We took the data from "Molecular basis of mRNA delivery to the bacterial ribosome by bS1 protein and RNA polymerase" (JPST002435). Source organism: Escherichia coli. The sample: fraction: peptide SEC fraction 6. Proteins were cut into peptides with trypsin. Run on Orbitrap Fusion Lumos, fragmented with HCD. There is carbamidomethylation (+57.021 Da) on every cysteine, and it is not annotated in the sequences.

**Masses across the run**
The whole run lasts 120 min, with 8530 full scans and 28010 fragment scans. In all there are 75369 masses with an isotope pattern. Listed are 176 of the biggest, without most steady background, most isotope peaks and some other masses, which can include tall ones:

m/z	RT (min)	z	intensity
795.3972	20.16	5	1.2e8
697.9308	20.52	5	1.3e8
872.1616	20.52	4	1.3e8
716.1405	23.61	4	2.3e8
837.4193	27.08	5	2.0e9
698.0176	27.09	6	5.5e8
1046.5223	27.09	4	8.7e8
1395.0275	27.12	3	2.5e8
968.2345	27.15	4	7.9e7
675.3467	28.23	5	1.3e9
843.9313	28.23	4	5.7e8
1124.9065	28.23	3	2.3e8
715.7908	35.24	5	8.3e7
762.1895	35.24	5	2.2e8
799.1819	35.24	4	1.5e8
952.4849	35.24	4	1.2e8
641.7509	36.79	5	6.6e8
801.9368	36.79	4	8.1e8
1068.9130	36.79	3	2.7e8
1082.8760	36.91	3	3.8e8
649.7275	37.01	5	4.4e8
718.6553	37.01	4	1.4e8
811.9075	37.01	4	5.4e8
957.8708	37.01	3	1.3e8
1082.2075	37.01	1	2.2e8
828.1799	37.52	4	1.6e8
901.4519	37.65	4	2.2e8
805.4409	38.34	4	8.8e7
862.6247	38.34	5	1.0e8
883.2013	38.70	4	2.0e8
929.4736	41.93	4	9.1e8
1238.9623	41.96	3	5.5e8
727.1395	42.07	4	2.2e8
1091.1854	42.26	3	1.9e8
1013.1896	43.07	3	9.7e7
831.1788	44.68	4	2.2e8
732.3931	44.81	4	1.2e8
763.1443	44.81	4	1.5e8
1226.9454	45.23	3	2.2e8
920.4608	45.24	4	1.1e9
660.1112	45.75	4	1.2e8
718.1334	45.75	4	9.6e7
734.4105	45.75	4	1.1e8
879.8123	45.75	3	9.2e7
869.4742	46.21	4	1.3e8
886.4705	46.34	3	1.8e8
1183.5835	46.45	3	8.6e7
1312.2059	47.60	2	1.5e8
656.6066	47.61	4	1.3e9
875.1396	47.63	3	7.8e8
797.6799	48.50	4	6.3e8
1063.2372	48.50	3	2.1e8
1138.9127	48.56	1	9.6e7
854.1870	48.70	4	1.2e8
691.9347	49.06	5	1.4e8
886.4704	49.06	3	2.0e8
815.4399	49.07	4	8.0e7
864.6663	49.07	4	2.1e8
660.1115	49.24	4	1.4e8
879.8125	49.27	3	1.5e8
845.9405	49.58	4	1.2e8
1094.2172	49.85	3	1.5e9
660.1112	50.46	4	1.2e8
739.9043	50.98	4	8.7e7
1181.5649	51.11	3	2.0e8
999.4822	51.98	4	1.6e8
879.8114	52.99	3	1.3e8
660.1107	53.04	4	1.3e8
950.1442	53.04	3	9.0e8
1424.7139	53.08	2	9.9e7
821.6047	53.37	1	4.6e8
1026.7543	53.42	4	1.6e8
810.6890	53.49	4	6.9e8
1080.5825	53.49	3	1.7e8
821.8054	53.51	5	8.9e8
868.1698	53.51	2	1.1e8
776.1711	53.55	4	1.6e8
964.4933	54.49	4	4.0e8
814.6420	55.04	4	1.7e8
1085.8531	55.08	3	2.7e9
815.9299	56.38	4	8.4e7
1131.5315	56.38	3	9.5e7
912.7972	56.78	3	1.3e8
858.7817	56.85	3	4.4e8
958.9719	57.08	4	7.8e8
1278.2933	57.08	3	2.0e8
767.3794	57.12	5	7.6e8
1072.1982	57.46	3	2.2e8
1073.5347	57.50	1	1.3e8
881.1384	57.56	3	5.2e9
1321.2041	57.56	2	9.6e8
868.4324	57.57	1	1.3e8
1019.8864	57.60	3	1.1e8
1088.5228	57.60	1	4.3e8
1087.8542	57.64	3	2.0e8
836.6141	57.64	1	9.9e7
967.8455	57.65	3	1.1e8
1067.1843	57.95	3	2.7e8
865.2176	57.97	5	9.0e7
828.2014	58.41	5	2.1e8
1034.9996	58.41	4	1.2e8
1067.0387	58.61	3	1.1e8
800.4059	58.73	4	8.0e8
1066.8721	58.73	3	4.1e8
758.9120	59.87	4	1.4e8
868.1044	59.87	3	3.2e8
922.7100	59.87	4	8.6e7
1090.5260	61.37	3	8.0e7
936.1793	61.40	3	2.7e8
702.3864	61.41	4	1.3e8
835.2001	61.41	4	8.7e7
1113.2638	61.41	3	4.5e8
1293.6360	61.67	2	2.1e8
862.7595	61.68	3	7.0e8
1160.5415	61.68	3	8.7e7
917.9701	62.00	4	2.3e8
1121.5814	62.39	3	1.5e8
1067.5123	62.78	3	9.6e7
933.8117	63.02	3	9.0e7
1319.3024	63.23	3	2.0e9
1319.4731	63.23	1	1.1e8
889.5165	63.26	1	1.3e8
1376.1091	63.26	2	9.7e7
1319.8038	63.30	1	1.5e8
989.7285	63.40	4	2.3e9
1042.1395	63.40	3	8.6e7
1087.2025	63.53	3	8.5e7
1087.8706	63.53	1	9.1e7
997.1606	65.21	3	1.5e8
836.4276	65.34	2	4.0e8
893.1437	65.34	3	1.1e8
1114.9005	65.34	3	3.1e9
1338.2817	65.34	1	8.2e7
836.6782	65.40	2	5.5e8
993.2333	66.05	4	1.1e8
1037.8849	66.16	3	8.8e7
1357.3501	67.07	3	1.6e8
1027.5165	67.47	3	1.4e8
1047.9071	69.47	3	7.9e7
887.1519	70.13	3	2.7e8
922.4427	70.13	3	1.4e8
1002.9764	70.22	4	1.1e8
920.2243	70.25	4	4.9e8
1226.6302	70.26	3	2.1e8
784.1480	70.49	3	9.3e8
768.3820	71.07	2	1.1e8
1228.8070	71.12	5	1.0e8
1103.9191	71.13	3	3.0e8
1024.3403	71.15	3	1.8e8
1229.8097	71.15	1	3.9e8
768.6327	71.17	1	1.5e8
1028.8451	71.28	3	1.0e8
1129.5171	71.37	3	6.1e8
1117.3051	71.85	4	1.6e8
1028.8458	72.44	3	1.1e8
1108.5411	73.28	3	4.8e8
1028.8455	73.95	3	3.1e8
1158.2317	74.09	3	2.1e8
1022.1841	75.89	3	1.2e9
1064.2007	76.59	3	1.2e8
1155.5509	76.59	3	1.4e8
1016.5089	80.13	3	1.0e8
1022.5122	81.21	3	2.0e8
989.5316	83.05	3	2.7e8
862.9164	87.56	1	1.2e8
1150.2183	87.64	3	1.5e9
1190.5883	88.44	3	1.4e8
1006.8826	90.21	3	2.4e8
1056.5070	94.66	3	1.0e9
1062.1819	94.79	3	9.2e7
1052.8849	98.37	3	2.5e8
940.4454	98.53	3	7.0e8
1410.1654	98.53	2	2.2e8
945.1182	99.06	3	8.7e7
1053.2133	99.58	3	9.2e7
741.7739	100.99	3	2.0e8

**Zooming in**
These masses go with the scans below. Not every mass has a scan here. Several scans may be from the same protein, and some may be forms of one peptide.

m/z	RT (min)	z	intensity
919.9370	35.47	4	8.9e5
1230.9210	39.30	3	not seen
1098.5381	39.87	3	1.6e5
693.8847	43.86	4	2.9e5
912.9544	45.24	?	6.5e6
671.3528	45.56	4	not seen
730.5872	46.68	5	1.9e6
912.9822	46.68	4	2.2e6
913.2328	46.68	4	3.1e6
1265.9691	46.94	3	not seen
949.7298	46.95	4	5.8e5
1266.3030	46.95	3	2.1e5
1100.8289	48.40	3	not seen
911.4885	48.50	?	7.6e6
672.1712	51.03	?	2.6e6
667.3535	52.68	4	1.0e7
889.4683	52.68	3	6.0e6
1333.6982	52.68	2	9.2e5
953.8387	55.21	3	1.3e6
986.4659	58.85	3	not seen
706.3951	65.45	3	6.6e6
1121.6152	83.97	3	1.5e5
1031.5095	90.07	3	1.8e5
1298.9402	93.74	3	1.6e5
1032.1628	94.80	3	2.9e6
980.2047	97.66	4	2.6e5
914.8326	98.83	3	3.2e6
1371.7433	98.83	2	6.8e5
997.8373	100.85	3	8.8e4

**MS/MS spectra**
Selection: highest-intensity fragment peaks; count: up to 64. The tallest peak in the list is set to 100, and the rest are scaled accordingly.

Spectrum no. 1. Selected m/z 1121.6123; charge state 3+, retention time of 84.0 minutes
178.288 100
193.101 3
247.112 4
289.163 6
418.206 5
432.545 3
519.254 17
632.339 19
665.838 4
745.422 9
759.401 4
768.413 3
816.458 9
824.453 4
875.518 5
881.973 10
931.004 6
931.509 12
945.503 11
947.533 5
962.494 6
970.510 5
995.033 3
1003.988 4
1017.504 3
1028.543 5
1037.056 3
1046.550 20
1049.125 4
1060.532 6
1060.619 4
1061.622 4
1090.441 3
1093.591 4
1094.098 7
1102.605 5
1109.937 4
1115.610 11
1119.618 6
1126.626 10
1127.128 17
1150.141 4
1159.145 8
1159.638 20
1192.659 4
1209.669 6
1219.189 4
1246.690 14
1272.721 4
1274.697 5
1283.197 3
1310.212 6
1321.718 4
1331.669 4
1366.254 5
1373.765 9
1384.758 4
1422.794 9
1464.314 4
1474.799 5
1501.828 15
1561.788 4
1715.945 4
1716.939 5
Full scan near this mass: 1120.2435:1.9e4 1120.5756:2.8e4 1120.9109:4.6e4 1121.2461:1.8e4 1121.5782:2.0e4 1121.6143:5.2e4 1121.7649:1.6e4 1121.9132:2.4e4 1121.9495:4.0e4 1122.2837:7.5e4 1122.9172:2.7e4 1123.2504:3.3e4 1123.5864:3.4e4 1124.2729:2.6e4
Fragment ions: [(289.16, "y2+"), (418.21, "y3+"), (519.25, "y4+"), (632.34, "y5+"), (745.42, "y6+"), (816.46, "y7+"), (945.50, "y8+"), (1046.55, "y9+"), (1159.64, "y10+"), (1272.72, "y11+"), (1373.77, "y12+"), (1501.83, "y13+"), (1715.95, "y15+"), (947.53, "b10+"), (1060.62, "b11+"), (824.45, "b16++"), (881.97, "b17++"), (931.51, "b18++"), (1102.61, "b21++"), (1159.15, "b22++"), (1209.67, "b23++"), (1366.25, "b26++"), (1422.79, "b27++"), (1028.54, "y9-H2O+"), (759.40, "b15-NH3++"), (1037.06, "b20-H2O++"), (1093.59, "b21-H2O++"), (1150.14, "b22-H2O++"), (1464.31, "b28-H2O++"), (1115.61, "precursor-H2O+++"), (1061.62, "b11+ isotope"), (1094.10, "b21-H2O++ isotope"), (1716.94, "y15+ isotope")]
Leading candidate: VGTLPSHLAALMQTNIN(+0.98)VQTLLTEAILTENR (moderate, 65%); or VGTLPSHLAALMQTNINVQTLLTEAILTENR as its M+1 isotope (very low, 25%); or VGTLPSHLAALMQTN(+0.98)INVQTLLTEAILTENR (very low, 5%)

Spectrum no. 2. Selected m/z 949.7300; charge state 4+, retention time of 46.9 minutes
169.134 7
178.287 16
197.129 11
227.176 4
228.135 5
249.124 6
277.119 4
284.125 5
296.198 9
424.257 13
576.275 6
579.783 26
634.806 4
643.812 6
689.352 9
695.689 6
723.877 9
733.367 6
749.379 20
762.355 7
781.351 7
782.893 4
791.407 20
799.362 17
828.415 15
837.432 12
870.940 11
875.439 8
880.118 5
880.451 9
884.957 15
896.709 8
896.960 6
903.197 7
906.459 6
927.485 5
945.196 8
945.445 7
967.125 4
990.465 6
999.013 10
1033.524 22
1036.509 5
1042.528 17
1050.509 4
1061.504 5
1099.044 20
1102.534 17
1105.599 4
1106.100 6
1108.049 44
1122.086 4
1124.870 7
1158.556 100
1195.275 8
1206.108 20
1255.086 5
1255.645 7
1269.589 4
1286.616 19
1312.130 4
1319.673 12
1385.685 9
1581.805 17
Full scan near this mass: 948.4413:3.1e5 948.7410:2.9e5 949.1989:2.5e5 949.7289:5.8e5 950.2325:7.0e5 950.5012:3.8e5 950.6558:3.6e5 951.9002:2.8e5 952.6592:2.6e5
Fragment ions: [(576.28, "y5+"), (762.36, "y6+"), (875.44, "y7+"), (990.47, "y8+"), (1061.50, "y9+"), (1158.56, "y10+"), (579.78, "y10++"), (1286.62, "y11+"), (643.81, "y11++"), (1385.69, "y12+"), (1581.81, "y14+"), (791.41, "y14++"), (828.42, "b15++"), (884.96, "b16++"), (999.01, "b18++"), (1042.53, "b19++"), (1108.05, "b20++"), (1206.11, "b22++"), (1255.65, "b23++"), (837.43, "b23+++"), (1319.67, "b24++"), (880.12, "b24+++"), (1269.59, "y11-NH3+"), (634.81, "y11-H2O++"), (782.89, "y14-NH3++"), (1033.52, "b19-H2O++"), (1099.04, "b20-H2O++"), (169.13, "internal PV-CO"), (197.13, "internal PV"), (228.14, "internal NI"), (284.13, "internal PAD"), (296.20, "internal PVV"), (424.26, "internal PVVQ"), (880.45, "b24+++ isotope")]
Leading candidate: KVENIVREEMNNAGAIEVSMPVVQPADLWQESGR (high, 90%)

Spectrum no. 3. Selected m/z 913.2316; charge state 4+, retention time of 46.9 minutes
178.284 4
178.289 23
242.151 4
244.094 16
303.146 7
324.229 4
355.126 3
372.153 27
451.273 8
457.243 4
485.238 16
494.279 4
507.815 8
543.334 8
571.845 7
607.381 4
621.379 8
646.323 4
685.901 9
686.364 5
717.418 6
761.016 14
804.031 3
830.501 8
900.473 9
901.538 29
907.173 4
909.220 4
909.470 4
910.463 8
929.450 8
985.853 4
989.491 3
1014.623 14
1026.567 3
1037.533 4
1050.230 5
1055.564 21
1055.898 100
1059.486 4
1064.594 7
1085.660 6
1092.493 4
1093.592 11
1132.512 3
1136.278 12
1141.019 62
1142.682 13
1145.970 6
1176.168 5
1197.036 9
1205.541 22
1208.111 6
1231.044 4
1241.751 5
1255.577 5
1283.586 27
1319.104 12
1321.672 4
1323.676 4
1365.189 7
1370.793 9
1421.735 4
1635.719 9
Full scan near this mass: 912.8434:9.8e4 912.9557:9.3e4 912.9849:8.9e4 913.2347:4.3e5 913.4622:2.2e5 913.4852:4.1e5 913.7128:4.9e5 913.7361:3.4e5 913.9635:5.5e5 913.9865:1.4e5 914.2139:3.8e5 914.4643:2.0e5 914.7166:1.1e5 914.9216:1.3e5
Fragment ions: [(900.47, "y7+"), (1037.53, "y8+"), (1421.74, "y12+"), (1208.11, "y21++"), (1321.67, "y24++"), (1365.19, "y25++"), (910.46, "y25+++"), (985.85, "y27+++"), (1055.90, "y29+++"), (1093.59, "y30+++"), (1136.28, "y31+++"), (244.09, "b2+"), (372.15, "b3+"), (485.24, "b4+"), (355.13, "b3-NH3+"), (457.24, "a4+"), (324.23, "internal IPL")]
Leading candidate: DQQIPLLISGGIGHSTTFLYSAIAQ(+0.98)HPHYNTIR (moderate, 70%)

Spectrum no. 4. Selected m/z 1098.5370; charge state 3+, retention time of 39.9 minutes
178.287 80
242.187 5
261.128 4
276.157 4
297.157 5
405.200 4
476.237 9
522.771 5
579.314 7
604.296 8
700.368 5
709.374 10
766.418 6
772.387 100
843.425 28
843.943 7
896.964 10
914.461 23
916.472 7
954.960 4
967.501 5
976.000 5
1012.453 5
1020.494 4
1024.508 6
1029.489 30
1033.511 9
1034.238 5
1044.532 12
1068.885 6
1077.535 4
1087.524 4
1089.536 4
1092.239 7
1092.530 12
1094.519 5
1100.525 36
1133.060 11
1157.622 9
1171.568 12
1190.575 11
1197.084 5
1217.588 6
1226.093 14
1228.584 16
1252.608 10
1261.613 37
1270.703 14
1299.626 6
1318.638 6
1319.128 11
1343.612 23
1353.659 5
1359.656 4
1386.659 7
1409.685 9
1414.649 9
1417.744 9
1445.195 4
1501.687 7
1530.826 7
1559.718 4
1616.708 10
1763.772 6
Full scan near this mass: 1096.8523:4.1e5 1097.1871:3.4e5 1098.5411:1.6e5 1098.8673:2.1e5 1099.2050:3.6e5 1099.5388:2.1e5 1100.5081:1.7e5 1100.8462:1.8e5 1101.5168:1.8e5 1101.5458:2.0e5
Fragment ions: [(276.16, "y2+"), (405.20, "y3+"), (476.24, "y4+"), (604.30, "y5+"), (772.39, "y7+"), (843.43, "y8+"), (914.46, "y9+"), (1029.49, "y10+"), (1100.53, "y11+"), (1171.57, "y12+"), (1228.58, "y13+"), (1343.61, "y14+"), (1414.65, "y15+"), (1501.69, "y16+"), (1616.71, "y17+"), (1763.77, "y18+"), (1012.45, "y20++"), (916.47, "b9+"), (1044.53, "b11+"), (522.77, "b11++"), (1157.62, "b12+"), (579.31, "b12++"), (1270.70, "b13+"), (1417.74, "b14+"), (709.37, "b14++"), (1530.83, "b15+"), (896.96, "b17++"), (976.00, "b19++"), (1033.51, "b20++"), (1133.06, "b23++"), (1190.58, "b24++"), (1226.09, "b25++"), (1261.61, "b26++"), (1409.69, "b29++"), (1445.20, "b30++"), (700.37, "b14-H2O++"), (1024.51, "b20-H2O++"), (1217.59, "b25-NH3++"), (1252.61, "b26-H2O++"), (1092.53, "precursor-H2O+++"), (261.13, "internal IM(+15.99)"), (297.16, "internal PAQ")]
Leading candidate: VSVGDKTQTGALIM(+15.99)IFDSADGAADAAPAQAEEK (very high, 99%)

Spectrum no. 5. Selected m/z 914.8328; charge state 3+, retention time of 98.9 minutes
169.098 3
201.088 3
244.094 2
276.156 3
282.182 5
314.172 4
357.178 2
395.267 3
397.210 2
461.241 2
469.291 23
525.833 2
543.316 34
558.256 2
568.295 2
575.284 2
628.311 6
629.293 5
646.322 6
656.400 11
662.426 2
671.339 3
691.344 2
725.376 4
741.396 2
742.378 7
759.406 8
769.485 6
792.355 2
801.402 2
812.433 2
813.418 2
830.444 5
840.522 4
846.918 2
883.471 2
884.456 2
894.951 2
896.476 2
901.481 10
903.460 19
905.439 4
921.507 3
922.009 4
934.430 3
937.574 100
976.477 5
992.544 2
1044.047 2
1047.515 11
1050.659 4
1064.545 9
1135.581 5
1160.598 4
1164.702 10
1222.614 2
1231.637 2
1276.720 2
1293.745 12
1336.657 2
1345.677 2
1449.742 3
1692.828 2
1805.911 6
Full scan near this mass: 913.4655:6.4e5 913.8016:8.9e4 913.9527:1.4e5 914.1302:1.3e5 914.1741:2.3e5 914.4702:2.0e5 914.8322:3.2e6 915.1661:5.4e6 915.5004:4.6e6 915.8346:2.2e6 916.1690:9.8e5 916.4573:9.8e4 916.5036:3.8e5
Fragment ions: [(276.16, "y2+"), (543.32, "y5+"), (656.40, "y6+"), (769.49, "y7+"), (840.52, "y8+"), (937.57, "y9+"), (469.29, "y9++"), (1050.66, "y10+"), (525.83, "y10++"), (1164.70, "y11+"), (1293.75, "y12+"), (921.51, "y17++"), (992.54, "y19++"), (201.09, "b2+"), (314.17, "b3+"), (461.24, "b4+"), (575.28, "b5+"), (646.32, "b6+"), (759.41, "b7+"), (830.44, "b8+"), (901.48, "b9+"), (1064.55, "b10+"), (1135.58, "b11+"), (1222.61, "b12+"), (1336.66, "b13+"), (1449.74, "b14+"), (1692.83, "b16+"), (1805.91, "b17+"), (1276.72, "y12-NH3+"), (558.26, "b5-NH3+"), (628.31, "b6-H2O+"), (629.29, "b6-NH3+"), (741.40, "b7-H2O+"), (742.38, "b7-NH3+"), (812.43, "b8-H2O+"), (813.42, "b8-NH3+"), (883.47, "b9-H2O+"), (884.46, "b9-NH3+"), (1047.52, "b10-NH3+"), (169.10, "internal PA"), (244.09, "internal EN"), (282.18, "internal LPA"), (357.18, "internal NIE"), (395.27, "internal LPAL"), (397.21, "internal PAVE"), (922.01, "y17++ isotope")]
Leading candidate: EALFNAIAAYASNIENLPALLPAVEK (very high, 98%)

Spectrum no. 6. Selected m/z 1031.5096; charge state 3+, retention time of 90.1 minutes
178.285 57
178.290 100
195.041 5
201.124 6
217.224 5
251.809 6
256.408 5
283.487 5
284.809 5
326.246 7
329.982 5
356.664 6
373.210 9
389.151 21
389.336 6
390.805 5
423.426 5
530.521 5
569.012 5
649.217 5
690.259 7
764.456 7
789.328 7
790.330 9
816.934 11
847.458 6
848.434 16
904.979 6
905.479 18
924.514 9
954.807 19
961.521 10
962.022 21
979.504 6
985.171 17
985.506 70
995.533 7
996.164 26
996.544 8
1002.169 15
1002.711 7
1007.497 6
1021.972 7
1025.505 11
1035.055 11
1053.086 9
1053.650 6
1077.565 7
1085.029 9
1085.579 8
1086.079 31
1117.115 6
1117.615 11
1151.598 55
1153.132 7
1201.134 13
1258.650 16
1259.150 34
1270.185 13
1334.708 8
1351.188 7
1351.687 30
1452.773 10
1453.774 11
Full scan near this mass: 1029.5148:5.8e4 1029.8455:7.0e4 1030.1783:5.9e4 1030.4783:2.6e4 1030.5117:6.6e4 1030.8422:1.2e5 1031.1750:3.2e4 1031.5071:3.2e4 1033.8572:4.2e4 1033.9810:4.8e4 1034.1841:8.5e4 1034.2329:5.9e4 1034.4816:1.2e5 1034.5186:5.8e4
Fragment ions: [(373.21, "y3+"), (1452.77, "y13+"), (848.43, "y15++"), (904.98, "y16++"), (961.52, "y17++"), (1035.06, "y18++"), (1085.58, "y19++"), (1351.19, "y23++"), (389.15, "b3+"), (690.26, "b5+"), (789.33, "b6+"), (201.12, "a2+"), (790.33, "b6+ isotope"), (905.48, "y16++ isotope"), (962.02, "y17++ isotope"), (1086.08, "y19++ isotope"), (1351.69, "y23++ isotope"), (1453.77, "y13+ isotope")]
Leading candidate: DLCWDVMTFIIENPVVQAEEAKQPEK as its M+3 isotope (high, 85%)

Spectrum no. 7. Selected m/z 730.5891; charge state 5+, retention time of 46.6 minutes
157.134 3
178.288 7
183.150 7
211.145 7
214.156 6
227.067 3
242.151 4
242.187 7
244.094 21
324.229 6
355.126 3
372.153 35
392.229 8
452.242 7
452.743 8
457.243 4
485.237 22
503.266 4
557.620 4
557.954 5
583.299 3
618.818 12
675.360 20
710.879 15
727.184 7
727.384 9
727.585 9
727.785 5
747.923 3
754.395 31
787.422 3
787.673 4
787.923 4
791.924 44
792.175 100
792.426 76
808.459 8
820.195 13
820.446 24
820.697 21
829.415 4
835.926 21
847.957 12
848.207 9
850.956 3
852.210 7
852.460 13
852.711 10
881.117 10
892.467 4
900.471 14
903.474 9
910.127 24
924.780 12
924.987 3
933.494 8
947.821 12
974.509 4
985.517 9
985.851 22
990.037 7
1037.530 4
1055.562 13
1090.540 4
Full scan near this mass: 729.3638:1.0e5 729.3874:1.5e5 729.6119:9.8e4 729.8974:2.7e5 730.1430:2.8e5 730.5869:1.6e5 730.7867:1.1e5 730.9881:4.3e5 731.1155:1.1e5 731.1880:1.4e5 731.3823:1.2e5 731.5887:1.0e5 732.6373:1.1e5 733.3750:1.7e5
Fragment ions: [(900.47, "y7+"), (1037.53, "y8+"), (583.30, "y9++"), (618.82, "y10++"), (675.36, "y11++"), (710.88, "y12++"), (754.40, "y13++"), (503.27, "y13+++"), (835.93, "y14++"), (557.62, "y14+++"), (892.47, "y15++"), (881.12, "y24+++"), (910.13, "y25+++"), (947.82, "y26+++"), (985.52, "y27+++"), (1055.56, "y29+++"), (244.09, "b2+"), (372.15, "b3+"), (485.24, "b4+"), (808.46, "b7+"), (933.49, "b18++"), (990.04, "b19++"), (227.07, "b2-NH3+"), (355.13, "b3-NH3+"), (850.96, "b17-H2O++"), (924.99, "b18-NH3++"), (457.24, "a4+"), (727.18, "precursor-NH3^5"), (324.23, "internal IPL"), (557.95, "y14+++ isotope"), (727.38, "precursor-NH3^5 isotope"), (727.59, "precursor-NH3^5 2nd isotope"), (727.79, "precursor-NH3^5 3rd isotope"), (985.85, "y27+++ isotope")]
Leading candidate: DQQIPLLISGGIGHSTTFLYSAIAQHPHYNTIR (very high, 99%)

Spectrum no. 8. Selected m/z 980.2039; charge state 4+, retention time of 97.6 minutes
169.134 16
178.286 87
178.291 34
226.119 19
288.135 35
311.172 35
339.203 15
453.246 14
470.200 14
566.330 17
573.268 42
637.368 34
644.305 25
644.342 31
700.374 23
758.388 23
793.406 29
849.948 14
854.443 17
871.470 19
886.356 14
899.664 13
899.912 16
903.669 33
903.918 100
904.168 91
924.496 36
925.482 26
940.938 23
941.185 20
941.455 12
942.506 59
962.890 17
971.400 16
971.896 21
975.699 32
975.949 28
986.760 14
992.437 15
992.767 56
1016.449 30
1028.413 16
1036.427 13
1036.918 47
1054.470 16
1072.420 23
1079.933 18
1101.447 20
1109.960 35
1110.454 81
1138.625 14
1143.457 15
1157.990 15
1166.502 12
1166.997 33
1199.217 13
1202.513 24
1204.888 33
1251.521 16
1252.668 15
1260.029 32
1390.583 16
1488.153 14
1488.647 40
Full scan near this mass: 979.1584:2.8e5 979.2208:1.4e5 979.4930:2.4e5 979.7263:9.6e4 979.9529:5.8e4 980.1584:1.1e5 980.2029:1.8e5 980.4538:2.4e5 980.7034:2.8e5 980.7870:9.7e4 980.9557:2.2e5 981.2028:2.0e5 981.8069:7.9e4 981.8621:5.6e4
Fragment ions: none
Leading candidate: unidentified

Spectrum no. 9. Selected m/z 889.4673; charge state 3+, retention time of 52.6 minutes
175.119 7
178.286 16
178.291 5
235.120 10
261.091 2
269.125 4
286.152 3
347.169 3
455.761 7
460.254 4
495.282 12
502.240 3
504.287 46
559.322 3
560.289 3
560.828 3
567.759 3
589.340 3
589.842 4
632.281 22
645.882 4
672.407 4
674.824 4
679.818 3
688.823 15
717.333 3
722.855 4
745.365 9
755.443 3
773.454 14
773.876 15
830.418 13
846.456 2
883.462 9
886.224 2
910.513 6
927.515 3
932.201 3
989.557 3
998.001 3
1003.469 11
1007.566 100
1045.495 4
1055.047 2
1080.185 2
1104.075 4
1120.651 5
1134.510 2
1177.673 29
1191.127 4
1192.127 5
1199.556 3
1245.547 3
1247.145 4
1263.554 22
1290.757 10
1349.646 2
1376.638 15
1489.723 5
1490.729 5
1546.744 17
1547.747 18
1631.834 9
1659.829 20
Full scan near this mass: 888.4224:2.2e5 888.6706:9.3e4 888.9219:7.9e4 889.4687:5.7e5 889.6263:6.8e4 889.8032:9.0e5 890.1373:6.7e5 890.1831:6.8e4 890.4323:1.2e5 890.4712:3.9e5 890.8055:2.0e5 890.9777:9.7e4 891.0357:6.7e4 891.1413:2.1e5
Fragment ions: [(175.12, "y1+"), (347.17, "y3+"), (460.25, "y4+"), (559.32, "y5+"), (672.41, "y6+"), (773.45, "y7+"), (910.51, "y8+"), (455.76, "y8++"), (1007.57, "y9+"), (504.29, "y9++"), (1120.65, "y10+"), (560.83, "y10++"), (1177.67, "y11+"), (589.34, "y11++"), (1290.76, "y12+"), (645.88, "y12++"), (1191.13, "y22++"), (846.46, "y23+++"), (286.15, "b2+"), (1003.47, "b9+"), (502.24, "b9++"), (1134.51, "b10+"), (567.76, "b10++"), (1263.55, "b11+"), (632.28, "b11++"), (1376.64, "b12+"), (688.82, "b12++"), (1489.72, "b13+"), (745.37, "b13++"), (1546.74, "b14+"), (773.88, "b14++"), (1659.83, "b15+"), (830.42, "b15++"), (998.00, "b18++"), (1104.08, "b20++"), (755.44, "y7-H2O+"), (989.56, "y9-H2O+"), (495.28, "y9-H2O++"), (269.13, "b2-NH3+"), (1245.55, "b11-H2O+"), (679.82, "b12-H2O++"), (1631.83, "a15+"), (883.46, "precursor-H2O+++"), (235.12, "internal PH"), (261.09, "internal ME"), (589.84, "y11++ isotope"), (1490.73, "b13+ isotope"), (1547.75, "b14+ isotope")]
Leading candidate: ERPGVMFADMELIGIPHTIVLGDR (very high, 99%)

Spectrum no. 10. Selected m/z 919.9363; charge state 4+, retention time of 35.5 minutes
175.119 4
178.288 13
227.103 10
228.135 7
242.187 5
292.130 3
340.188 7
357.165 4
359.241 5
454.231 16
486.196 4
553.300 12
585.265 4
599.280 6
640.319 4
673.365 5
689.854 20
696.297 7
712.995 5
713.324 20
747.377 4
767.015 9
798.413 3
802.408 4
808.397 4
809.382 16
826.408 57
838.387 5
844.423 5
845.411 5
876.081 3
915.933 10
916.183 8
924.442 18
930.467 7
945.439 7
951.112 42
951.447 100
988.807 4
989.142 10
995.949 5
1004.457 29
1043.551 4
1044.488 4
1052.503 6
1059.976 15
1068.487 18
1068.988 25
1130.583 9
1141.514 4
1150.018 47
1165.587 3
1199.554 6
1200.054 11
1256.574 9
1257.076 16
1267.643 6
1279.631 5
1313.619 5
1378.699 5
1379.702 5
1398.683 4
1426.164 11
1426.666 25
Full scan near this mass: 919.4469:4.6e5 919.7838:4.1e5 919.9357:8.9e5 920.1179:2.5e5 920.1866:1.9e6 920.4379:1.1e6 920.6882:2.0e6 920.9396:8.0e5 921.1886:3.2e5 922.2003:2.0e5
Fragment ions: [(175.12, "y1+"), (359.24, "y3+"), (673.37, "y6+"), (802.41, "y7+"), (930.47, "y8+"), (1043.55, "y9+"), (1130.58, "y10+"), (1267.64, "y11+"), (1398.68, "y12+"), (845.41, "y14++"), (924.44, "y16++"), (1004.46, "y17++"), (1068.49, "y18++"), (1150.02, "y19++"), (767.02, "y19+++"), (1199.55, "y20++"), (1256.57, "y21++"), (1426.16, "y24++"), (951.11, "y24+++"), (988.81, "y25+++"), (228.14, "b2+"), (585.27, "b5+"), (713.32, "b6+"), (826.41, "b7+"), (1052.50, "b9+"), (1165.59, "b10+"), (1279.63, "b11+"), (1378.70, "b12+"), (915.93, "y16-NH3++"), (995.95, "y17-NH3++"), (1059.98, "y18-NH3++"), (1141.51, "y19-NH3++"), (696.30, "b6-NH3+"), (808.40, "b7-H2O+"), (809.38, "b7-NH3+"), (798.41, "a7+"), (227.10, "internal PE"), (292.13, "internal YQ"), (340.19, "internal IPE"), (454.23, "internal PELN"), (486.20, "internal QDQN"), (553.30, "internal PELNV"), (951.45, "y24+++ isotope"), (989.14, "y25+++ isotope"), (1068.99, "y18++ isotope"), (1200.05, "y20++ isotope"), (1257.08, "y21++ isotope"), (1379.70, "b12+ isotope"), (1426.67, "y24++ isotope")]
Leading candidate: VQDQNQIPELNVYQCGTYQMHSLQEAQDIAR (very high, 99%)

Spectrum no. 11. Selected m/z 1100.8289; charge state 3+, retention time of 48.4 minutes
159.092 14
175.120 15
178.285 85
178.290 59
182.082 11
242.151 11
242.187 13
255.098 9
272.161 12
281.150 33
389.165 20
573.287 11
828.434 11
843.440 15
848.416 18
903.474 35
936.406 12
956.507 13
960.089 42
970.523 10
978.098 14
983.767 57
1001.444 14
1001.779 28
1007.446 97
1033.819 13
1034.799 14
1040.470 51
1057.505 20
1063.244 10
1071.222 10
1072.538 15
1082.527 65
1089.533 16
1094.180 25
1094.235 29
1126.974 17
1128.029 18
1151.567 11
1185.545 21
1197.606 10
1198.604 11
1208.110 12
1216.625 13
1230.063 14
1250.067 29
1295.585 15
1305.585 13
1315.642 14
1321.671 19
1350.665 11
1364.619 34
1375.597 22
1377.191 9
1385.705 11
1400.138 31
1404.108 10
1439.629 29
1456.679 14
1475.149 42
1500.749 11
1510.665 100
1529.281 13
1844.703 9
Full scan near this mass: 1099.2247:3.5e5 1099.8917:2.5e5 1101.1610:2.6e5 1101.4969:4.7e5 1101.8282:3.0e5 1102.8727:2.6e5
Fragment ions: [(182.08, "y1+"), (281.15, "y2+"), (1126.97, "y20++"), (272.16, "b3+"), (848.42, "b9+"), (1230.06, "b23++"), (1295.59, "b24++"), (1375.60, "b25++"), (1404.11, "b26++"), (1439.63, "b27++"), (1475.15, "b28++"), (1510.67, "b29++"), (242.15, "internal AAV")]
Leading candidate: GLTFDSGGISIKPSEGMDEMKYDMCGAAAVY (high, 90%)

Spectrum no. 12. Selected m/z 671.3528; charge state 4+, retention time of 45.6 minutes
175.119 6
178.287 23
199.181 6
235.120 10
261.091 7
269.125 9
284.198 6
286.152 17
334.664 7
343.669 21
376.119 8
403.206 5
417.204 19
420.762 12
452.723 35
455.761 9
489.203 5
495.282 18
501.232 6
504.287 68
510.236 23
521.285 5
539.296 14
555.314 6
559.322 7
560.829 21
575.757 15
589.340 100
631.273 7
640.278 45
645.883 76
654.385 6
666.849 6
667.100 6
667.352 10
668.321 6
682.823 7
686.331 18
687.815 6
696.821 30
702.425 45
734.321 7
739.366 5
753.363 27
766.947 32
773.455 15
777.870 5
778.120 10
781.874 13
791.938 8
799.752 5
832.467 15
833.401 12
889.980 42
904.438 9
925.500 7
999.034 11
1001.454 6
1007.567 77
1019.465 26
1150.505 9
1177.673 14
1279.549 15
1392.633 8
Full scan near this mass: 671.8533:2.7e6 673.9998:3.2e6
Against scan 9, this peptide measures about 16.00 Da heavier. Shared peaks include scan 9's y7+, y8++, y9+, y9++, y10++, y11+, y11++ and y12++. Moved by the same mass, divided by the ion's charge: that scan's b9+ to 1019.47, b9++ to 510.24, b10+ to 1150.51, b10++ to 575.76, b11+ to 1279.55.
Fragment ions: [(175.12, "y1+"), (559.32, "y5+"), (773.46, "y7+"), (455.76, "y8++"), (1007.57, "y9+"), (504.29, "y9++"), (560.83, "y10++"), (1177.67, "y11+"), (589.34, "y11++"), (645.88, "y12++"), (702.43, "y13++"), (766.95, "y14++"), (832.47, "y15++"), (555.31, "y15+++"), (889.98, "y16++"), (925.50, "y17++"), (999.03, "y18++"), (799.75, "y22+++"), (286.15, "b2+"), (539.30, "b5+"), (686.33, "b6+"), (343.67, "b6++"), (833.40, "b7+"), (417.20, "b7++"), (904.44, "b8+"), (452.72, "b8++"), (1019.47, "b9+"), (510.24, "b9++"), (1150.51, "b10+"), (575.76, "b10++"), (1279.55, "b11+"), (640.28, "b11++"), (1392.63, "b12+"), (696.82, "b12++"), (753.36, "b13++"), (781.87, "b14++"), (495.28, "y9-H2O++"), (269.13, "b2-NH3+"), (521.29, "b5-H2O+"), (668.32, "b6-H2O+"), (334.66, "b6-H2O++"), (1001.45, "b9-H2O+"), (501.23, "b9-H2O++"), (631.27, "b11-H2O++"), (687.82, "b12-H2O++"), (666.85, "precursor-H2O++++"), (667.10, "precursor-NH3++++"), (235.12, "internal PH"), (261.09, "internal ME"), (284.20, "internal LIG"), (376.12, "internal DME"), (489.20, "internal DMEL"), (667.35, "precursor-NH3++++ isotope")]
Leading candidate: ERPGVM(+15.99)FADMELIGIPHTIVLGDR (very high, 99%)

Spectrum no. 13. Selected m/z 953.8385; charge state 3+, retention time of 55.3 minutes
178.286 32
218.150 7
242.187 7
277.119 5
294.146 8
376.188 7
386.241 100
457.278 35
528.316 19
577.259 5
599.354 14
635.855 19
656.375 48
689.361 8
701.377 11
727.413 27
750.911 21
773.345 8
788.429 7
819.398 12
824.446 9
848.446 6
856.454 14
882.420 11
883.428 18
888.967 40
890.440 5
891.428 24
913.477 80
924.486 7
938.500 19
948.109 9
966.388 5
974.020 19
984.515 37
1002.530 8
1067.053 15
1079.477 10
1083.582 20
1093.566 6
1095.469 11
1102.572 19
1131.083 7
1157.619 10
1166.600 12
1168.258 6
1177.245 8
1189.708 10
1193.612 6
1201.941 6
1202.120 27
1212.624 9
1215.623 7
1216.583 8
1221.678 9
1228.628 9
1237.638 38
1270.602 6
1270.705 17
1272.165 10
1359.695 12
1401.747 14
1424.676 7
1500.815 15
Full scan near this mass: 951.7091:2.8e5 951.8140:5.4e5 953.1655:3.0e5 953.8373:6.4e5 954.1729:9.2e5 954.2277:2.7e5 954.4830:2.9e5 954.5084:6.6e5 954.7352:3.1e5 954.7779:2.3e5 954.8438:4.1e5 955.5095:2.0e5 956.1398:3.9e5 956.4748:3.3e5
Fragment ions: [(218.15, "y2+"), (386.24, "y4+"), (457.28, "y5+"), (528.32, "y6+"), (599.35, "y7+"), (656.38, "y8+"), (727.41, "y9+"), (856.45, "y10+"), (913.48, "y11+"), (984.52, "y12+"), (1083.58, "y13+"), (1212.62, "y14+"), (1359.70, "y15+"), (1157.62, "b12+"), (1270.71, "b13+"), (635.86, "b13++"), (1401.75, "b14+"), (701.38, "b14++"), (1500.82, "b15+"), (750.91, "b15++"), (824.45, "b16++"), (888.97, "b17++"), (938.50, "b18++"), (974.02, "b19++"), (1002.53, "b20++"), (1067.05, "b21++"), (1102.57, "b22++"), (1131.08, "b23++"), (1166.60, "b24++"), (1202.12, "b25++"), (1237.64, "b26++"), (1093.57, "b22-H2O++"), (1193.61, "b25-NH3++"), (1228.63, "b26-H2O++"), (277.12, "internal FE"), (376.19, "internal VFE")]
Leading candidate: VNVGDKVSTGSLIMVFEVAGEAGAAAPAAK (very high, 99%)

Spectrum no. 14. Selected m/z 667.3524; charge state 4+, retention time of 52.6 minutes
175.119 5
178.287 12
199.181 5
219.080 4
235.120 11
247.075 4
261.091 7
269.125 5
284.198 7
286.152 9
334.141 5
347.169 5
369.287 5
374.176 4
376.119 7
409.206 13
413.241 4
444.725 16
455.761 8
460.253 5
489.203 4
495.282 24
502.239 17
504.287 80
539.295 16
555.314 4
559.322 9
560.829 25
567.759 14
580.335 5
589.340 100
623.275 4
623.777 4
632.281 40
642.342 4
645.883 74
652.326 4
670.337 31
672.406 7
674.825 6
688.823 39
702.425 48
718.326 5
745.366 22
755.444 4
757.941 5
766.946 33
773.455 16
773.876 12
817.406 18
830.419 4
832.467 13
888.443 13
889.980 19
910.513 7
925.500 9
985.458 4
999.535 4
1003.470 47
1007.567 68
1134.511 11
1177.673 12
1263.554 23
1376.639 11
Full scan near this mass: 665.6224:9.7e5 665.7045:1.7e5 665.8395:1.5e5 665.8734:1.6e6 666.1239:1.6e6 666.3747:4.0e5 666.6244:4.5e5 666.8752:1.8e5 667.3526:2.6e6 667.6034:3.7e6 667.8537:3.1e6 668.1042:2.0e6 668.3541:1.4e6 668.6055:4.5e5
The same neutral mass as scan 9, at another charge and at about the same time. Shared peaks include that scan's y8+, y8++, y9+, y9++, y10++, y11+, y11++ and y12++.
Fragment ions: [(175.12, "y1+"), (347.17, "y3+"), (460.25, "y4+"), (559.32, "y5+"), (672.41, "y6+"), (773.46, "y7+"), (910.51, "y8+"), (455.76, "y8++"), (1007.57, "y9+"), (504.29, "y9++"), (560.83, "y10++"), (1177.67, "y11+"), (589.34, "y11++"), (645.88, "y12++"), (702.43, "y13++"), (766.95, "y14++"), (832.47, "y15++"), (555.31, "y15+++"), (889.98, "y16++"), (925.50, "y17++"), (286.15, "b2+"), (539.30, "b5+"), (670.34, "b6+"), (817.41, "b7+"), (409.21, "b7++"), (888.44, "b8+"), (444.73, "b8++"), (1003.47, "b9+"), (502.24, "b9++"), (1134.51, "b10+"), (567.76, "b10++"), (1263.55, "b11+"), (632.28, "b11++"), (1376.64, "b12+"), (688.82, "b12++"), (745.37, "b13++"), (773.88, "b14++"), (830.42, "b15++"), (755.44, "y7-H2O+"), (495.28, "y9-H2O++"), (580.34, "y11-H2O++"), (757.94, "y14-H2O++"), (269.13, "b2-NH3+"), (652.33, "b6-H2O+"), (985.46, "b9-H2O+"), (623.28, "b11-H2O++"), (642.34, "a6+"), (219.08, "internal DM-CO"), (235.12, "internal PH"), (247.08, "internal DM"), (261.09, "internal ME"), (284.20, "internal LIG"), (334.14, "internal FAD"), (374.18, "internal MEL"), (376.12, "internal DME"), (413.24, "internal ELIG"), (489.20, "internal DMEL"), (623.78, "b11-H2O++ isotope")]
Leading candidate: ERPGVMFADMELIGIPHTIVLGDR (very high, 99%)

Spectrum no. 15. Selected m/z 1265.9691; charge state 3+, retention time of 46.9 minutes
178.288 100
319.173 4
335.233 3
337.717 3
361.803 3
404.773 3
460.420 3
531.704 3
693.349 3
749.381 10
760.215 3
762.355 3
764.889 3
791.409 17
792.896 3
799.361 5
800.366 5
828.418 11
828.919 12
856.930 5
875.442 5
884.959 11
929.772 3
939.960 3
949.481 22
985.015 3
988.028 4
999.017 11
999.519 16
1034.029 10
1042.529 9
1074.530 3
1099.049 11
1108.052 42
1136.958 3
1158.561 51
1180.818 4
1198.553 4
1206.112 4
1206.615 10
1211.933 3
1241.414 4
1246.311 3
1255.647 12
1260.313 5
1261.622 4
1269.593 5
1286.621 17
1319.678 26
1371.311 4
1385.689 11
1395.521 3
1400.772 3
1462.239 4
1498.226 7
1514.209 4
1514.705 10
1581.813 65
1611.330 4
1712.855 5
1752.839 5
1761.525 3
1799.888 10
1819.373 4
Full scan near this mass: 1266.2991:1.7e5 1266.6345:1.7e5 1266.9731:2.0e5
The same neutral mass as scan 2, at another charge and at about the same time. Recurring here: scan 2's b24++, y6+, y7+, y10+, y11+, y12+, y14+ and y14++.
Fragment ions: [(319.17, "y3+"), (762.36, "y6+"), (875.44, "y7+"), (1158.56, "y10+"), (1286.62, "y11+"), (1385.69, "y12+"), (693.35, "y12++"), (1581.81, "y14+"), (791.41, "y14++"), (1712.86, "y15+"), (856.93, "y15++"), (1799.89, "y16+"), (792.90, "b14++"), (828.42, "b15++"), (884.96, "b16++"), (949.48, "b17++"), (999.02, "b18++"), (1042.53, "b19++"), (1108.05, "b20++"), (1206.11, "b22++"), (1255.65, "b23++"), (1319.68, "b24++"), (1269.59, "y11-NH3+"), (1099.05, "b20-H2O++"), (828.92, "b15++ isotope"), (999.52, "b18++ isotope"), (1206.62, "b22++ isotope")]
Leading candidate: KVENIVREEMNNAGAIEVSMPVVQPADLWQESGR (high, 90%)

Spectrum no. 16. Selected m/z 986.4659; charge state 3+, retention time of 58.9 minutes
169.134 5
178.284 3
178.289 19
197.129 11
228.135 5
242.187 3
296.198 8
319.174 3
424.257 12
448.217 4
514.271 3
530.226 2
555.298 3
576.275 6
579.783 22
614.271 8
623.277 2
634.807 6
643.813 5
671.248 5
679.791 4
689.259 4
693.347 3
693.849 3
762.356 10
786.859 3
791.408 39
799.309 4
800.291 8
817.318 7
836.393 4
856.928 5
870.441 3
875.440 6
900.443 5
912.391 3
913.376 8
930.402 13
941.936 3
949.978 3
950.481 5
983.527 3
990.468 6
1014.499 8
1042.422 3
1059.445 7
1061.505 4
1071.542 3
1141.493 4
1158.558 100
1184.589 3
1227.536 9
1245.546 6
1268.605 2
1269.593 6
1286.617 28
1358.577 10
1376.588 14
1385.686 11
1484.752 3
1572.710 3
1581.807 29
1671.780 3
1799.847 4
Compared with scan 15, this peptide measures about 838.51 Da lighter. Recurring here: scan 15's y7+, y10+, y11+, y12+, y12++, y14+, y14++ and y15++.
Fragment ions: [(319.17, "y3+"), (448.22, "y4+"), (576.28, "y5+"), (762.36, "y6+"), (875.44, "y7+"), (990.47, "y8+"), (1061.51, "y9+"), (1158.56, "y10+"), (579.78, "y10++"), (1286.62, "y11+"), (643.81, "y11++"), (1385.69, "y12+"), (693.35, "y12++"), (1484.75, "y13+"), (1581.81, "y14+"), (791.41, "y14++"), (856.93, "y15++"), (900.44, "y16++"), (949.98, "y17++"), (1014.50, "y18++"), (689.26, "b6+"), (817.32, "b8+"), (930.40, "b9+"), (1059.45, "b10+"), (1245.55, "b12+"), (1376.59, "b13+"), (1572.71, "b15+"), (1671.78, "b16+"), (1799.85, "b17+"), (1268.61, "y11-H2O+"), (1269.59, "y11-NH3+"), (634.81, "y11-H2O++"), (671.25, "b6-H2O+"), (799.31, "b8-H2O+"), (800.29, "b8-NH3+"), (912.39, "b9-H2O+"), (913.38, "b9-NH3+"), (1042.42, "b10-NH3+"), (1141.49, "b11-NH3+"), (1227.54, "b12-H2O+"), (1358.58, "b13-H2O+"), (169.13, "internal PV-CO"), (197.13, "internal PV"), (228.14, "internal VQ"), (296.20, "internal PVV"), (424.26, "internal PVVQ"), (693.85, "y12++ isotope"), (950.48, "y17++ isotope")]
Leading candidate: EEMNNAGAIEVSMPVVQPADLWQESGR (very high, 99%)

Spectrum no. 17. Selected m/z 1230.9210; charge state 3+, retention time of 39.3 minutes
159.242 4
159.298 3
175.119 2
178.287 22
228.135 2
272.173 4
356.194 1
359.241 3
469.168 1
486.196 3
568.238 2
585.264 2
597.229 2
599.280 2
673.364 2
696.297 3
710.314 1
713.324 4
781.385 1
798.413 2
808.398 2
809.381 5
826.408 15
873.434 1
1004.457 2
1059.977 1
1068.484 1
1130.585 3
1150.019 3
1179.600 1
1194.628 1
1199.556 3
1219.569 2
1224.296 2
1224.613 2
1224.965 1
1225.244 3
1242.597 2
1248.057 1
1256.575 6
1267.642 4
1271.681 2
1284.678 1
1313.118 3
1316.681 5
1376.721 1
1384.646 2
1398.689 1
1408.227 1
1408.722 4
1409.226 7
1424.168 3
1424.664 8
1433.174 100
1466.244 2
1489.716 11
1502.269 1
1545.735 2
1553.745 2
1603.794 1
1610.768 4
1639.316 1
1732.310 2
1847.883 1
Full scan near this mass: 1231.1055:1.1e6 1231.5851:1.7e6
Relative to scan 10, the neutral mass is about 14.03 Da heavier. Recurring here: scan 10's y10+, y11+, y12+, y17++, y18++, y19++, y20++ and y21++. Shifted by that mass, divided by the ion's charge: scan 10's b10+ to 1179.60, y24++ to 1433.17.
Fragment ions: [(175.12, "y1+"), (359.24, "y3+"), (673.36, "y6+"), (1130.59, "y10+"), (1267.64, "y11+"), (1398.69, "y12+"), (1847.88, "y16+"), (1004.46, "y17++"), (1068.48, "y18++"), (1150.02, "y19++"), (1199.56, "y20++"), (1256.58, "y21++"), (1313.12, "y22++"), (1384.65, "y23++"), (1433.17, "y24++"), (1489.72, "y25++"), (1553.75, "y26++"), (1610.77, "y27++"), (1732.31, "y29++"), (228.14, "b2+"), (585.26, "b5+"), (713.32, "b6+"), (826.41, "b7+"), (1179.60, "b10+"), (1059.98, "y18-NH3++"), (1248.06, "y21-NH3++"), (1424.17, "y24-H2O++"), (1424.66, "y24-NH3++"), (568.24, "b5-NH3+"), (696.30, "b6-NH3+"), (808.40, "b7-H2O+"), (809.38, "b7-NH3+"), (798.41, "a7+"), (1225.24, "precursor-NH3+++"), (356.19, "internal NQI"), (486.20, "internal QDQN")]
Leading candidate: VQDQNQIPE(+14.02)LNVYQCGTYQMHSLQEAQDIAR (high, 90%)

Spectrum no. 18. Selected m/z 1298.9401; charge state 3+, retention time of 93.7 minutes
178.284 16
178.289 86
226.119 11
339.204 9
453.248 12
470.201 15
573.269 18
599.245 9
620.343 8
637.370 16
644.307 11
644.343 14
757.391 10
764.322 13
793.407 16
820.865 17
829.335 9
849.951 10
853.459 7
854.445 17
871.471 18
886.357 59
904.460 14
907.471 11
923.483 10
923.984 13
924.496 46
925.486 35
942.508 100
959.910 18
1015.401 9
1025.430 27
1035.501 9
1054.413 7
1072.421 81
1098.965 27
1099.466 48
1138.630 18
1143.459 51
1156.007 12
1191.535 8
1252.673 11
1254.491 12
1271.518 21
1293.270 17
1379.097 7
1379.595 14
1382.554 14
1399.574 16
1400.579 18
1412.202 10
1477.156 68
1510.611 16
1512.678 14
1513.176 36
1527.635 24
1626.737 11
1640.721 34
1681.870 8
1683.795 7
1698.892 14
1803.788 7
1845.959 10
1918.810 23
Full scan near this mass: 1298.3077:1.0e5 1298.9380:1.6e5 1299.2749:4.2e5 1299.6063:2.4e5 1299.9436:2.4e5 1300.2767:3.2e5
Fragment ions: [(470.20, "y4+"), (599.25, "y5+"), (829.34, "y7+"), (886.36, "y8+"), (1015.40, "y9+"), (1072.42, "y10+"), (1143.46, "y11+"), (1271.52, "y12+"), (1399.57, "y13+"), (1527.64, "y14+"), (764.32, "y14++"), (1640.72, "y15+"), (820.87, "y15++"), (1803.79, "y16+"), (1918.81, "y17+"), (959.91, "y17++"), (1025.43, "y18++"), (1098.97, "y19++"), (1379.10, "y24++"), (1477.16, "y26++"), (1512.68, "y27++"), (644.34, "b6+"), (871.47, "b8+"), (942.51, "b9+"), (1138.63, "b11+"), (1252.67, "b12+"), (1698.89, "b16+"), (1845.96, "b17+"), (1054.41, "y10-H2O+"), (1254.49, "y12-NH3+"), (1382.55, "y13-NH3+"), (1510.61, "y14-NH3+"), (853.46, "b8-H2O+"), (854.45, "b8-NH3+"), (924.50, "b9-H2O+"), (925.49, "b9-NH3+"), (1681.87, "b16-NH3+"), (1293.27, "precursor-NH3+++"), (226.12, "internal PQ"), (339.20, "internal PQL"), (453.25, "internal PQLN"), (573.27, "internal PVNFD"), (637.37, "internal PQLNLA"), (644.31, "internal PVNFDA"), (1099.47, "y19++ isotope"), (1379.60, "y24++ isotope"), (1400.58, "y13+ isotope"), (1513.18, "y27++ isotope")]
Leading candidate: GTFPQLNLAPVNFDALFMN(+0.98)YLQQQAGEGTEEHQDA (very high, 98%)

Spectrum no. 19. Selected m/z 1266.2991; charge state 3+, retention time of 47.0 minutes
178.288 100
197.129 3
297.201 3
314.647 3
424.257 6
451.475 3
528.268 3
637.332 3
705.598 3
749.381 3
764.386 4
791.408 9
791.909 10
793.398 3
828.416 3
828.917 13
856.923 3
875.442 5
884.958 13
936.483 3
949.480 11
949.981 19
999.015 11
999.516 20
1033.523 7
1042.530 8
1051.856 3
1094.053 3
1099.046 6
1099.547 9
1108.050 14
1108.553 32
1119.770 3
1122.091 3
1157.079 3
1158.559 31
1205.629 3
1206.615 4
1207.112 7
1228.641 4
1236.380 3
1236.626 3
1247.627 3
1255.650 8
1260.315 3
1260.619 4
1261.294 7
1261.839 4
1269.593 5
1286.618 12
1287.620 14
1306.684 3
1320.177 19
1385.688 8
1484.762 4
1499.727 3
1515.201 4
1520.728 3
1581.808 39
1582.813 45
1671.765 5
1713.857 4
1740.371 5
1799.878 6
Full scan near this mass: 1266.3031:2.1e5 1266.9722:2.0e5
Fragment ions: [(875.44, "y7+"), (1158.56, "y10+"), (1286.62, "y11+"), (1385.69, "y12+"), (1484.76, "y13+"), (1581.81, "y14+"), (791.41, "y14++"), (856.92, "y15++"), (1799.88, "y16+"), (949.98, "y17++"), (1228.64, "b10+"), (764.39, "b13++"), (828.42, "b15++"), (884.96, "b16++"), (949.48, "b17++"), (999.02, "b18++"), (1042.53, "b19++"), (1108.05, "b20++"), (1255.65, "b23++"), (1269.59, "y11-NH3+"), (1033.52, "b19-H2O++"), (1099.05, "b20-H2O++"), (1099.55, "b20-NH3++"), (424.26, "internal PVVQ"), (791.91, "y14++ isotope"), (828.92, "b15++ isotope"), (999.52, "b18++ isotope"), (1108.55, "b20++ isotope"), (1287.62, "y11+ isotope"), (1582.81, "y14+ isotope")]
Leading candidate: KVENIVREEMNNAGAIEVSMPVVQPADLWQESGR as its M+1 isotope (high, 85%)

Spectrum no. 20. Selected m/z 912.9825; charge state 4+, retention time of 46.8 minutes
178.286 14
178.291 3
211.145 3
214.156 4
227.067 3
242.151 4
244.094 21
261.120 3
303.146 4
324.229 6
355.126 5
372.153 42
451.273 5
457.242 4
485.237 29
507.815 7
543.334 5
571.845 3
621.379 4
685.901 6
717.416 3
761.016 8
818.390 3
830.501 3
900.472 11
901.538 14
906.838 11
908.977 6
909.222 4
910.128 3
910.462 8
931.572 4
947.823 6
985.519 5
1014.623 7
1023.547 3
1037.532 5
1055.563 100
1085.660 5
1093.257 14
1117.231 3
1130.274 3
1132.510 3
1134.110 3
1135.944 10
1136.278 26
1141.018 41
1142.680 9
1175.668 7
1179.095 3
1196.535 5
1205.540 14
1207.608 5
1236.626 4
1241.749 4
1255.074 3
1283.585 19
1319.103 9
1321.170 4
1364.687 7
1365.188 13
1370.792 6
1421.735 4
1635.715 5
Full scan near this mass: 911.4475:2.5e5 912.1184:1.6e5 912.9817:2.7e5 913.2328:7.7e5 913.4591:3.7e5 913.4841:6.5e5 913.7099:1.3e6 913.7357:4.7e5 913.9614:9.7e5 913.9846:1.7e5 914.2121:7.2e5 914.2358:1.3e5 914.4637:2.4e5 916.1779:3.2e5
Same neutral mass as scan 7, at another charge and at about the same time. Shared peaks include scan 7's b3+, b4+, y7+, y8+, y25+++, y26+++, y27+++ and y29+++.
Fragment ions: [(900.47, "y7+"), (1037.53, "y8+"), (1236.63, "y10+"), (1179.10, "y20++"), (1207.61, "y21++"), (1321.17, "y24++"), (1364.69, "y25++"), (910.13, "y25+++"), (947.82, "y26+++"), (985.52, "y27+++"), (1055.56, "y29+++"), (1093.26, "y30+++"), (1135.94, "y31+++"), (244.09, "b2+"), (372.15, "b3+"), (485.24, "b4+"), (227.07, "b2-NH3+"), (355.13, "b3-NH3+"), (457.24, "a4+"), (211.15, "internal IP"), (214.16, "internal QI-CO"), (242.15, "internal QI"), (324.23, "internal IPL"), (910.46, "y25+++ isotope"), (1136.28, "y31+++ isotope"), (1365.19, "y25++ isotope")]
Leading candidate: DQQIPLLISGGIGHSTTFLYSAIAQHPHYNTIR (high, 90%)

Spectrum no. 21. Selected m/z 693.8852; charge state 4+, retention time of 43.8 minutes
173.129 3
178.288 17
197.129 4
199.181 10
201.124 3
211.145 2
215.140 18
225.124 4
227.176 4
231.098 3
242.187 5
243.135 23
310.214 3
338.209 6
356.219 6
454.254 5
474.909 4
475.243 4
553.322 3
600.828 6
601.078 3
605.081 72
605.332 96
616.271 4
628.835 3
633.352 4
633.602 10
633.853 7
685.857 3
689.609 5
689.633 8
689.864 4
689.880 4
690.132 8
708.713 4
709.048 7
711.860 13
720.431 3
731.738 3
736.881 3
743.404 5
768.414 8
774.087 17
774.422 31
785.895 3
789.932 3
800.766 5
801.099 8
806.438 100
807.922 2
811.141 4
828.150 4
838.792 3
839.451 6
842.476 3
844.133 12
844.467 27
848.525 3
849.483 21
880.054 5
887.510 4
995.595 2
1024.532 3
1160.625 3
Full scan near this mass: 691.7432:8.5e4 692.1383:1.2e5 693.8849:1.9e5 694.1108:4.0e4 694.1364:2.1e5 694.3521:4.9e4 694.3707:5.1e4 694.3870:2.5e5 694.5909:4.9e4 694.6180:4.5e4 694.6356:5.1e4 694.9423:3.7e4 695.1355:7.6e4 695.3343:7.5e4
Fragment ions: [(454.25, "y4+"), (553.32, "y5+"), (768.41, "y7+"), (839.45, "y8+"), (1024.53, "y10+"), (711.86, "y14++"), (474.91, "y14+++"), (708.71, "y20+++"), (1160.63, "y22++"), (774.09, "y22+++"), (806.44, "y23+++"), (605.08, "y23++++"), (844.13, "y24+++"), (633.35, "y24++++"), (243.14, "b2+"), (356.22, "b3+"), (720.43, "b7+"), (225.12, "b2-H2O+"), (338.21, "b3-H2O+"), (215.14, "a2+"), (689.63, "precursor-NH3++++"), (475.24, "y14+++ isotope"), (605.33, "y23++++ isotope"), (633.60, "y24++++ isotope"), (633.85, "y24++++ 2nd isotope"), (689.88, "precursor-NH3++++ isotope"), (690.13, "precursor-NH3++++ 2nd isotope"), (709.05, "y20+++ isotope"), (774.42, "y22+++ isotope"), (844.47, "y24+++ isotope")]
Leading candidate: ELLPPVALLEKFPATENAANTVAHAR (high, 90%)

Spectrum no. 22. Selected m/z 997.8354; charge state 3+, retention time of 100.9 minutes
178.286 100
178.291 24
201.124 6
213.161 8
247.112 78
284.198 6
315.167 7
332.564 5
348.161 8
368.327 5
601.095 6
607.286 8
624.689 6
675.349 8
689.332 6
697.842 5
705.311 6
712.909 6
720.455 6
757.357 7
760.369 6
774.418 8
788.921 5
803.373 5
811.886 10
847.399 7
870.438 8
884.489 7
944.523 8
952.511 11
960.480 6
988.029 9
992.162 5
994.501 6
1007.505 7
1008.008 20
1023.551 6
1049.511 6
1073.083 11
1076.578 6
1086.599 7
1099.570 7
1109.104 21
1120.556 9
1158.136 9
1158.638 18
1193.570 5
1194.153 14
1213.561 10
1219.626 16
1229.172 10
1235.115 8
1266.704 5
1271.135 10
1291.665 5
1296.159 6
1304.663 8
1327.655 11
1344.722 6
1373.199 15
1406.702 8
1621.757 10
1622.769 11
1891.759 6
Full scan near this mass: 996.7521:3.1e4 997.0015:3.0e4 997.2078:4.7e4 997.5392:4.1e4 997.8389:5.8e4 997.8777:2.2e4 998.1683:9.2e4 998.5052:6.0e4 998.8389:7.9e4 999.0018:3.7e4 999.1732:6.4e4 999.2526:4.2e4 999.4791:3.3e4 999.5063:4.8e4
Fragment ions: [(247.11, "y2+"), (348.16, "y3+"), (689.33, "y7+"), (760.37, "y8+"), (847.40, "y9+"), (960.48, "y10+"), (213.16, "b2+"), (284.20, "b3+"), (1049.51, "b10+"), (1120.56, "b11+"), (1219.63, "b12+"), (1621.76, "b16+"), (992.16, "precursor-NH3+++"), (315.17, "internal SAGV"), (1622.77, "b16+ isotope")]
Leading candidate: LVAPAGDFFMAVADDTPVTLISAGVGQTPM (high, 90%)

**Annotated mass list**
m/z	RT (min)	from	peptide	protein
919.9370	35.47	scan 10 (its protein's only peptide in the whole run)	VQDQNQIPELNVYQCGTYQMHSLQEAQDIAR	luxS (rests on one peptide)
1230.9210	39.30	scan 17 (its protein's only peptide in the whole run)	VQDQNQIPE(+14.02)LNVYQCGTYQMHSLQEAQDIAR	luxS (rests on one peptide)
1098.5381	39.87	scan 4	VSVGDKTQTGALIM(+15.99)IFDSADGAADAAPAQAEEK	aceF
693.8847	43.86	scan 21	ELLPPVALLEKFPATENAANTVAHAR	aroG
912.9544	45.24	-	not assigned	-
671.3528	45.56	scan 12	ERPGVM(+15.99)FADMELIGIPHTIVLGDR	proS
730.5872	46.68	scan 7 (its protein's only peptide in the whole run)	DQQIPLLISGGIGHSTTFLYSAIAQHPHYNTIR	ydcF (rests on one peptide)
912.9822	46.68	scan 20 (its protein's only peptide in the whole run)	DQQIPLLISGGIGHSTTFLYSAIAQHPHYNTIR	ydcF (rests on one peptide)
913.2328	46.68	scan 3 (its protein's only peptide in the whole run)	DQQIPLLISGGIGHSTTFLYSAIAQ(+0.98)HPHYNTIR (uncertain)	ydcF, if the peptide is right (rests on one peptide)
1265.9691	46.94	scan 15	KVENIVREEMNNAGAIEVSMPVVQPADLWQESGR	proS
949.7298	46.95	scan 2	KVENIVREEMNNAGAIEVSMPVVQPADLWQESGR	proS
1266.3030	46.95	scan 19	KVENIVREEMNNAGAIEVSMPVVQPADLWQESGR as its M+1 isotope	proS
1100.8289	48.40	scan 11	GLTFDSGGISIKPSEGMDEMKYDMCGAAAVY	pepA
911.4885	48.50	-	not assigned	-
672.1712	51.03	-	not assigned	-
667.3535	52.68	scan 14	ERPGVMFADMELIGIPHTIVLGDR	proS
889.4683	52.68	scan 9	ERPGVMFADMELIGIPHTIVLGDR	proS
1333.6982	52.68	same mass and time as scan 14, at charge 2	ERPGVMFADMELIGIPHTIVLGDR	proS
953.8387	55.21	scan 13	VNVGDKVSTGSLIMVFEVAGEAGAAAPAAK	aceF
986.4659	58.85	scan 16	EEMNNAGAIEVSMPVVQPADLWQESGR	proS
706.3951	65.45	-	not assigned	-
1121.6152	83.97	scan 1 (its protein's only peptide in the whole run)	VGTLPSHLAALMQTNIN(+0.98)VQTLLTEAILTENR (modification uncertain)	melA (rests on one peptide)
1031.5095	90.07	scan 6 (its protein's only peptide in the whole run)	DLCWDVMTFIIENPVVQAEEAKQPEK as its M+3 isotope	obg (or a close relative) (rests on one peptide)
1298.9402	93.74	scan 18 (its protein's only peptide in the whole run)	GTFPQLNLAPVNFDALFMN(+0.98)YLQQQAGEGTEEHQDA	secB (rests on one peptide)
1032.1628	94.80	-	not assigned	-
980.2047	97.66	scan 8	not assigned	-
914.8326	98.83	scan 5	EALFNAIAAYASNIENLPALLPAVEK	hmp
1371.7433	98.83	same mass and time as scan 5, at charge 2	EALFNAIAAYASNIENLPALLPAVEK	hmp
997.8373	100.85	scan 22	LVAPAGDFFMAVADDTPVTLISAGVGQTPM	hmp

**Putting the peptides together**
- Scans 2, 9, 12, 14, 15, 16 and 19: 3 peptides of Proline--tRNA ligase (proS, P16659). These scans cover residues 52-85 and 514-537 of its 572 residues.
- Scans 4 and 13: 2 peptides of Dihydrolipoyllysine-residue acetyltransferase component of pyruvate dehydrogenase complex (aceF, P06959). These scans cover residues 59-91 and 162-191 of its 630 residues.
- Scans 5 and 22: 2 peptides of Flavohemoprotein (hmp, Q7ABK6). These scans cover residues 55-80 and 245-274 of its 396 residues.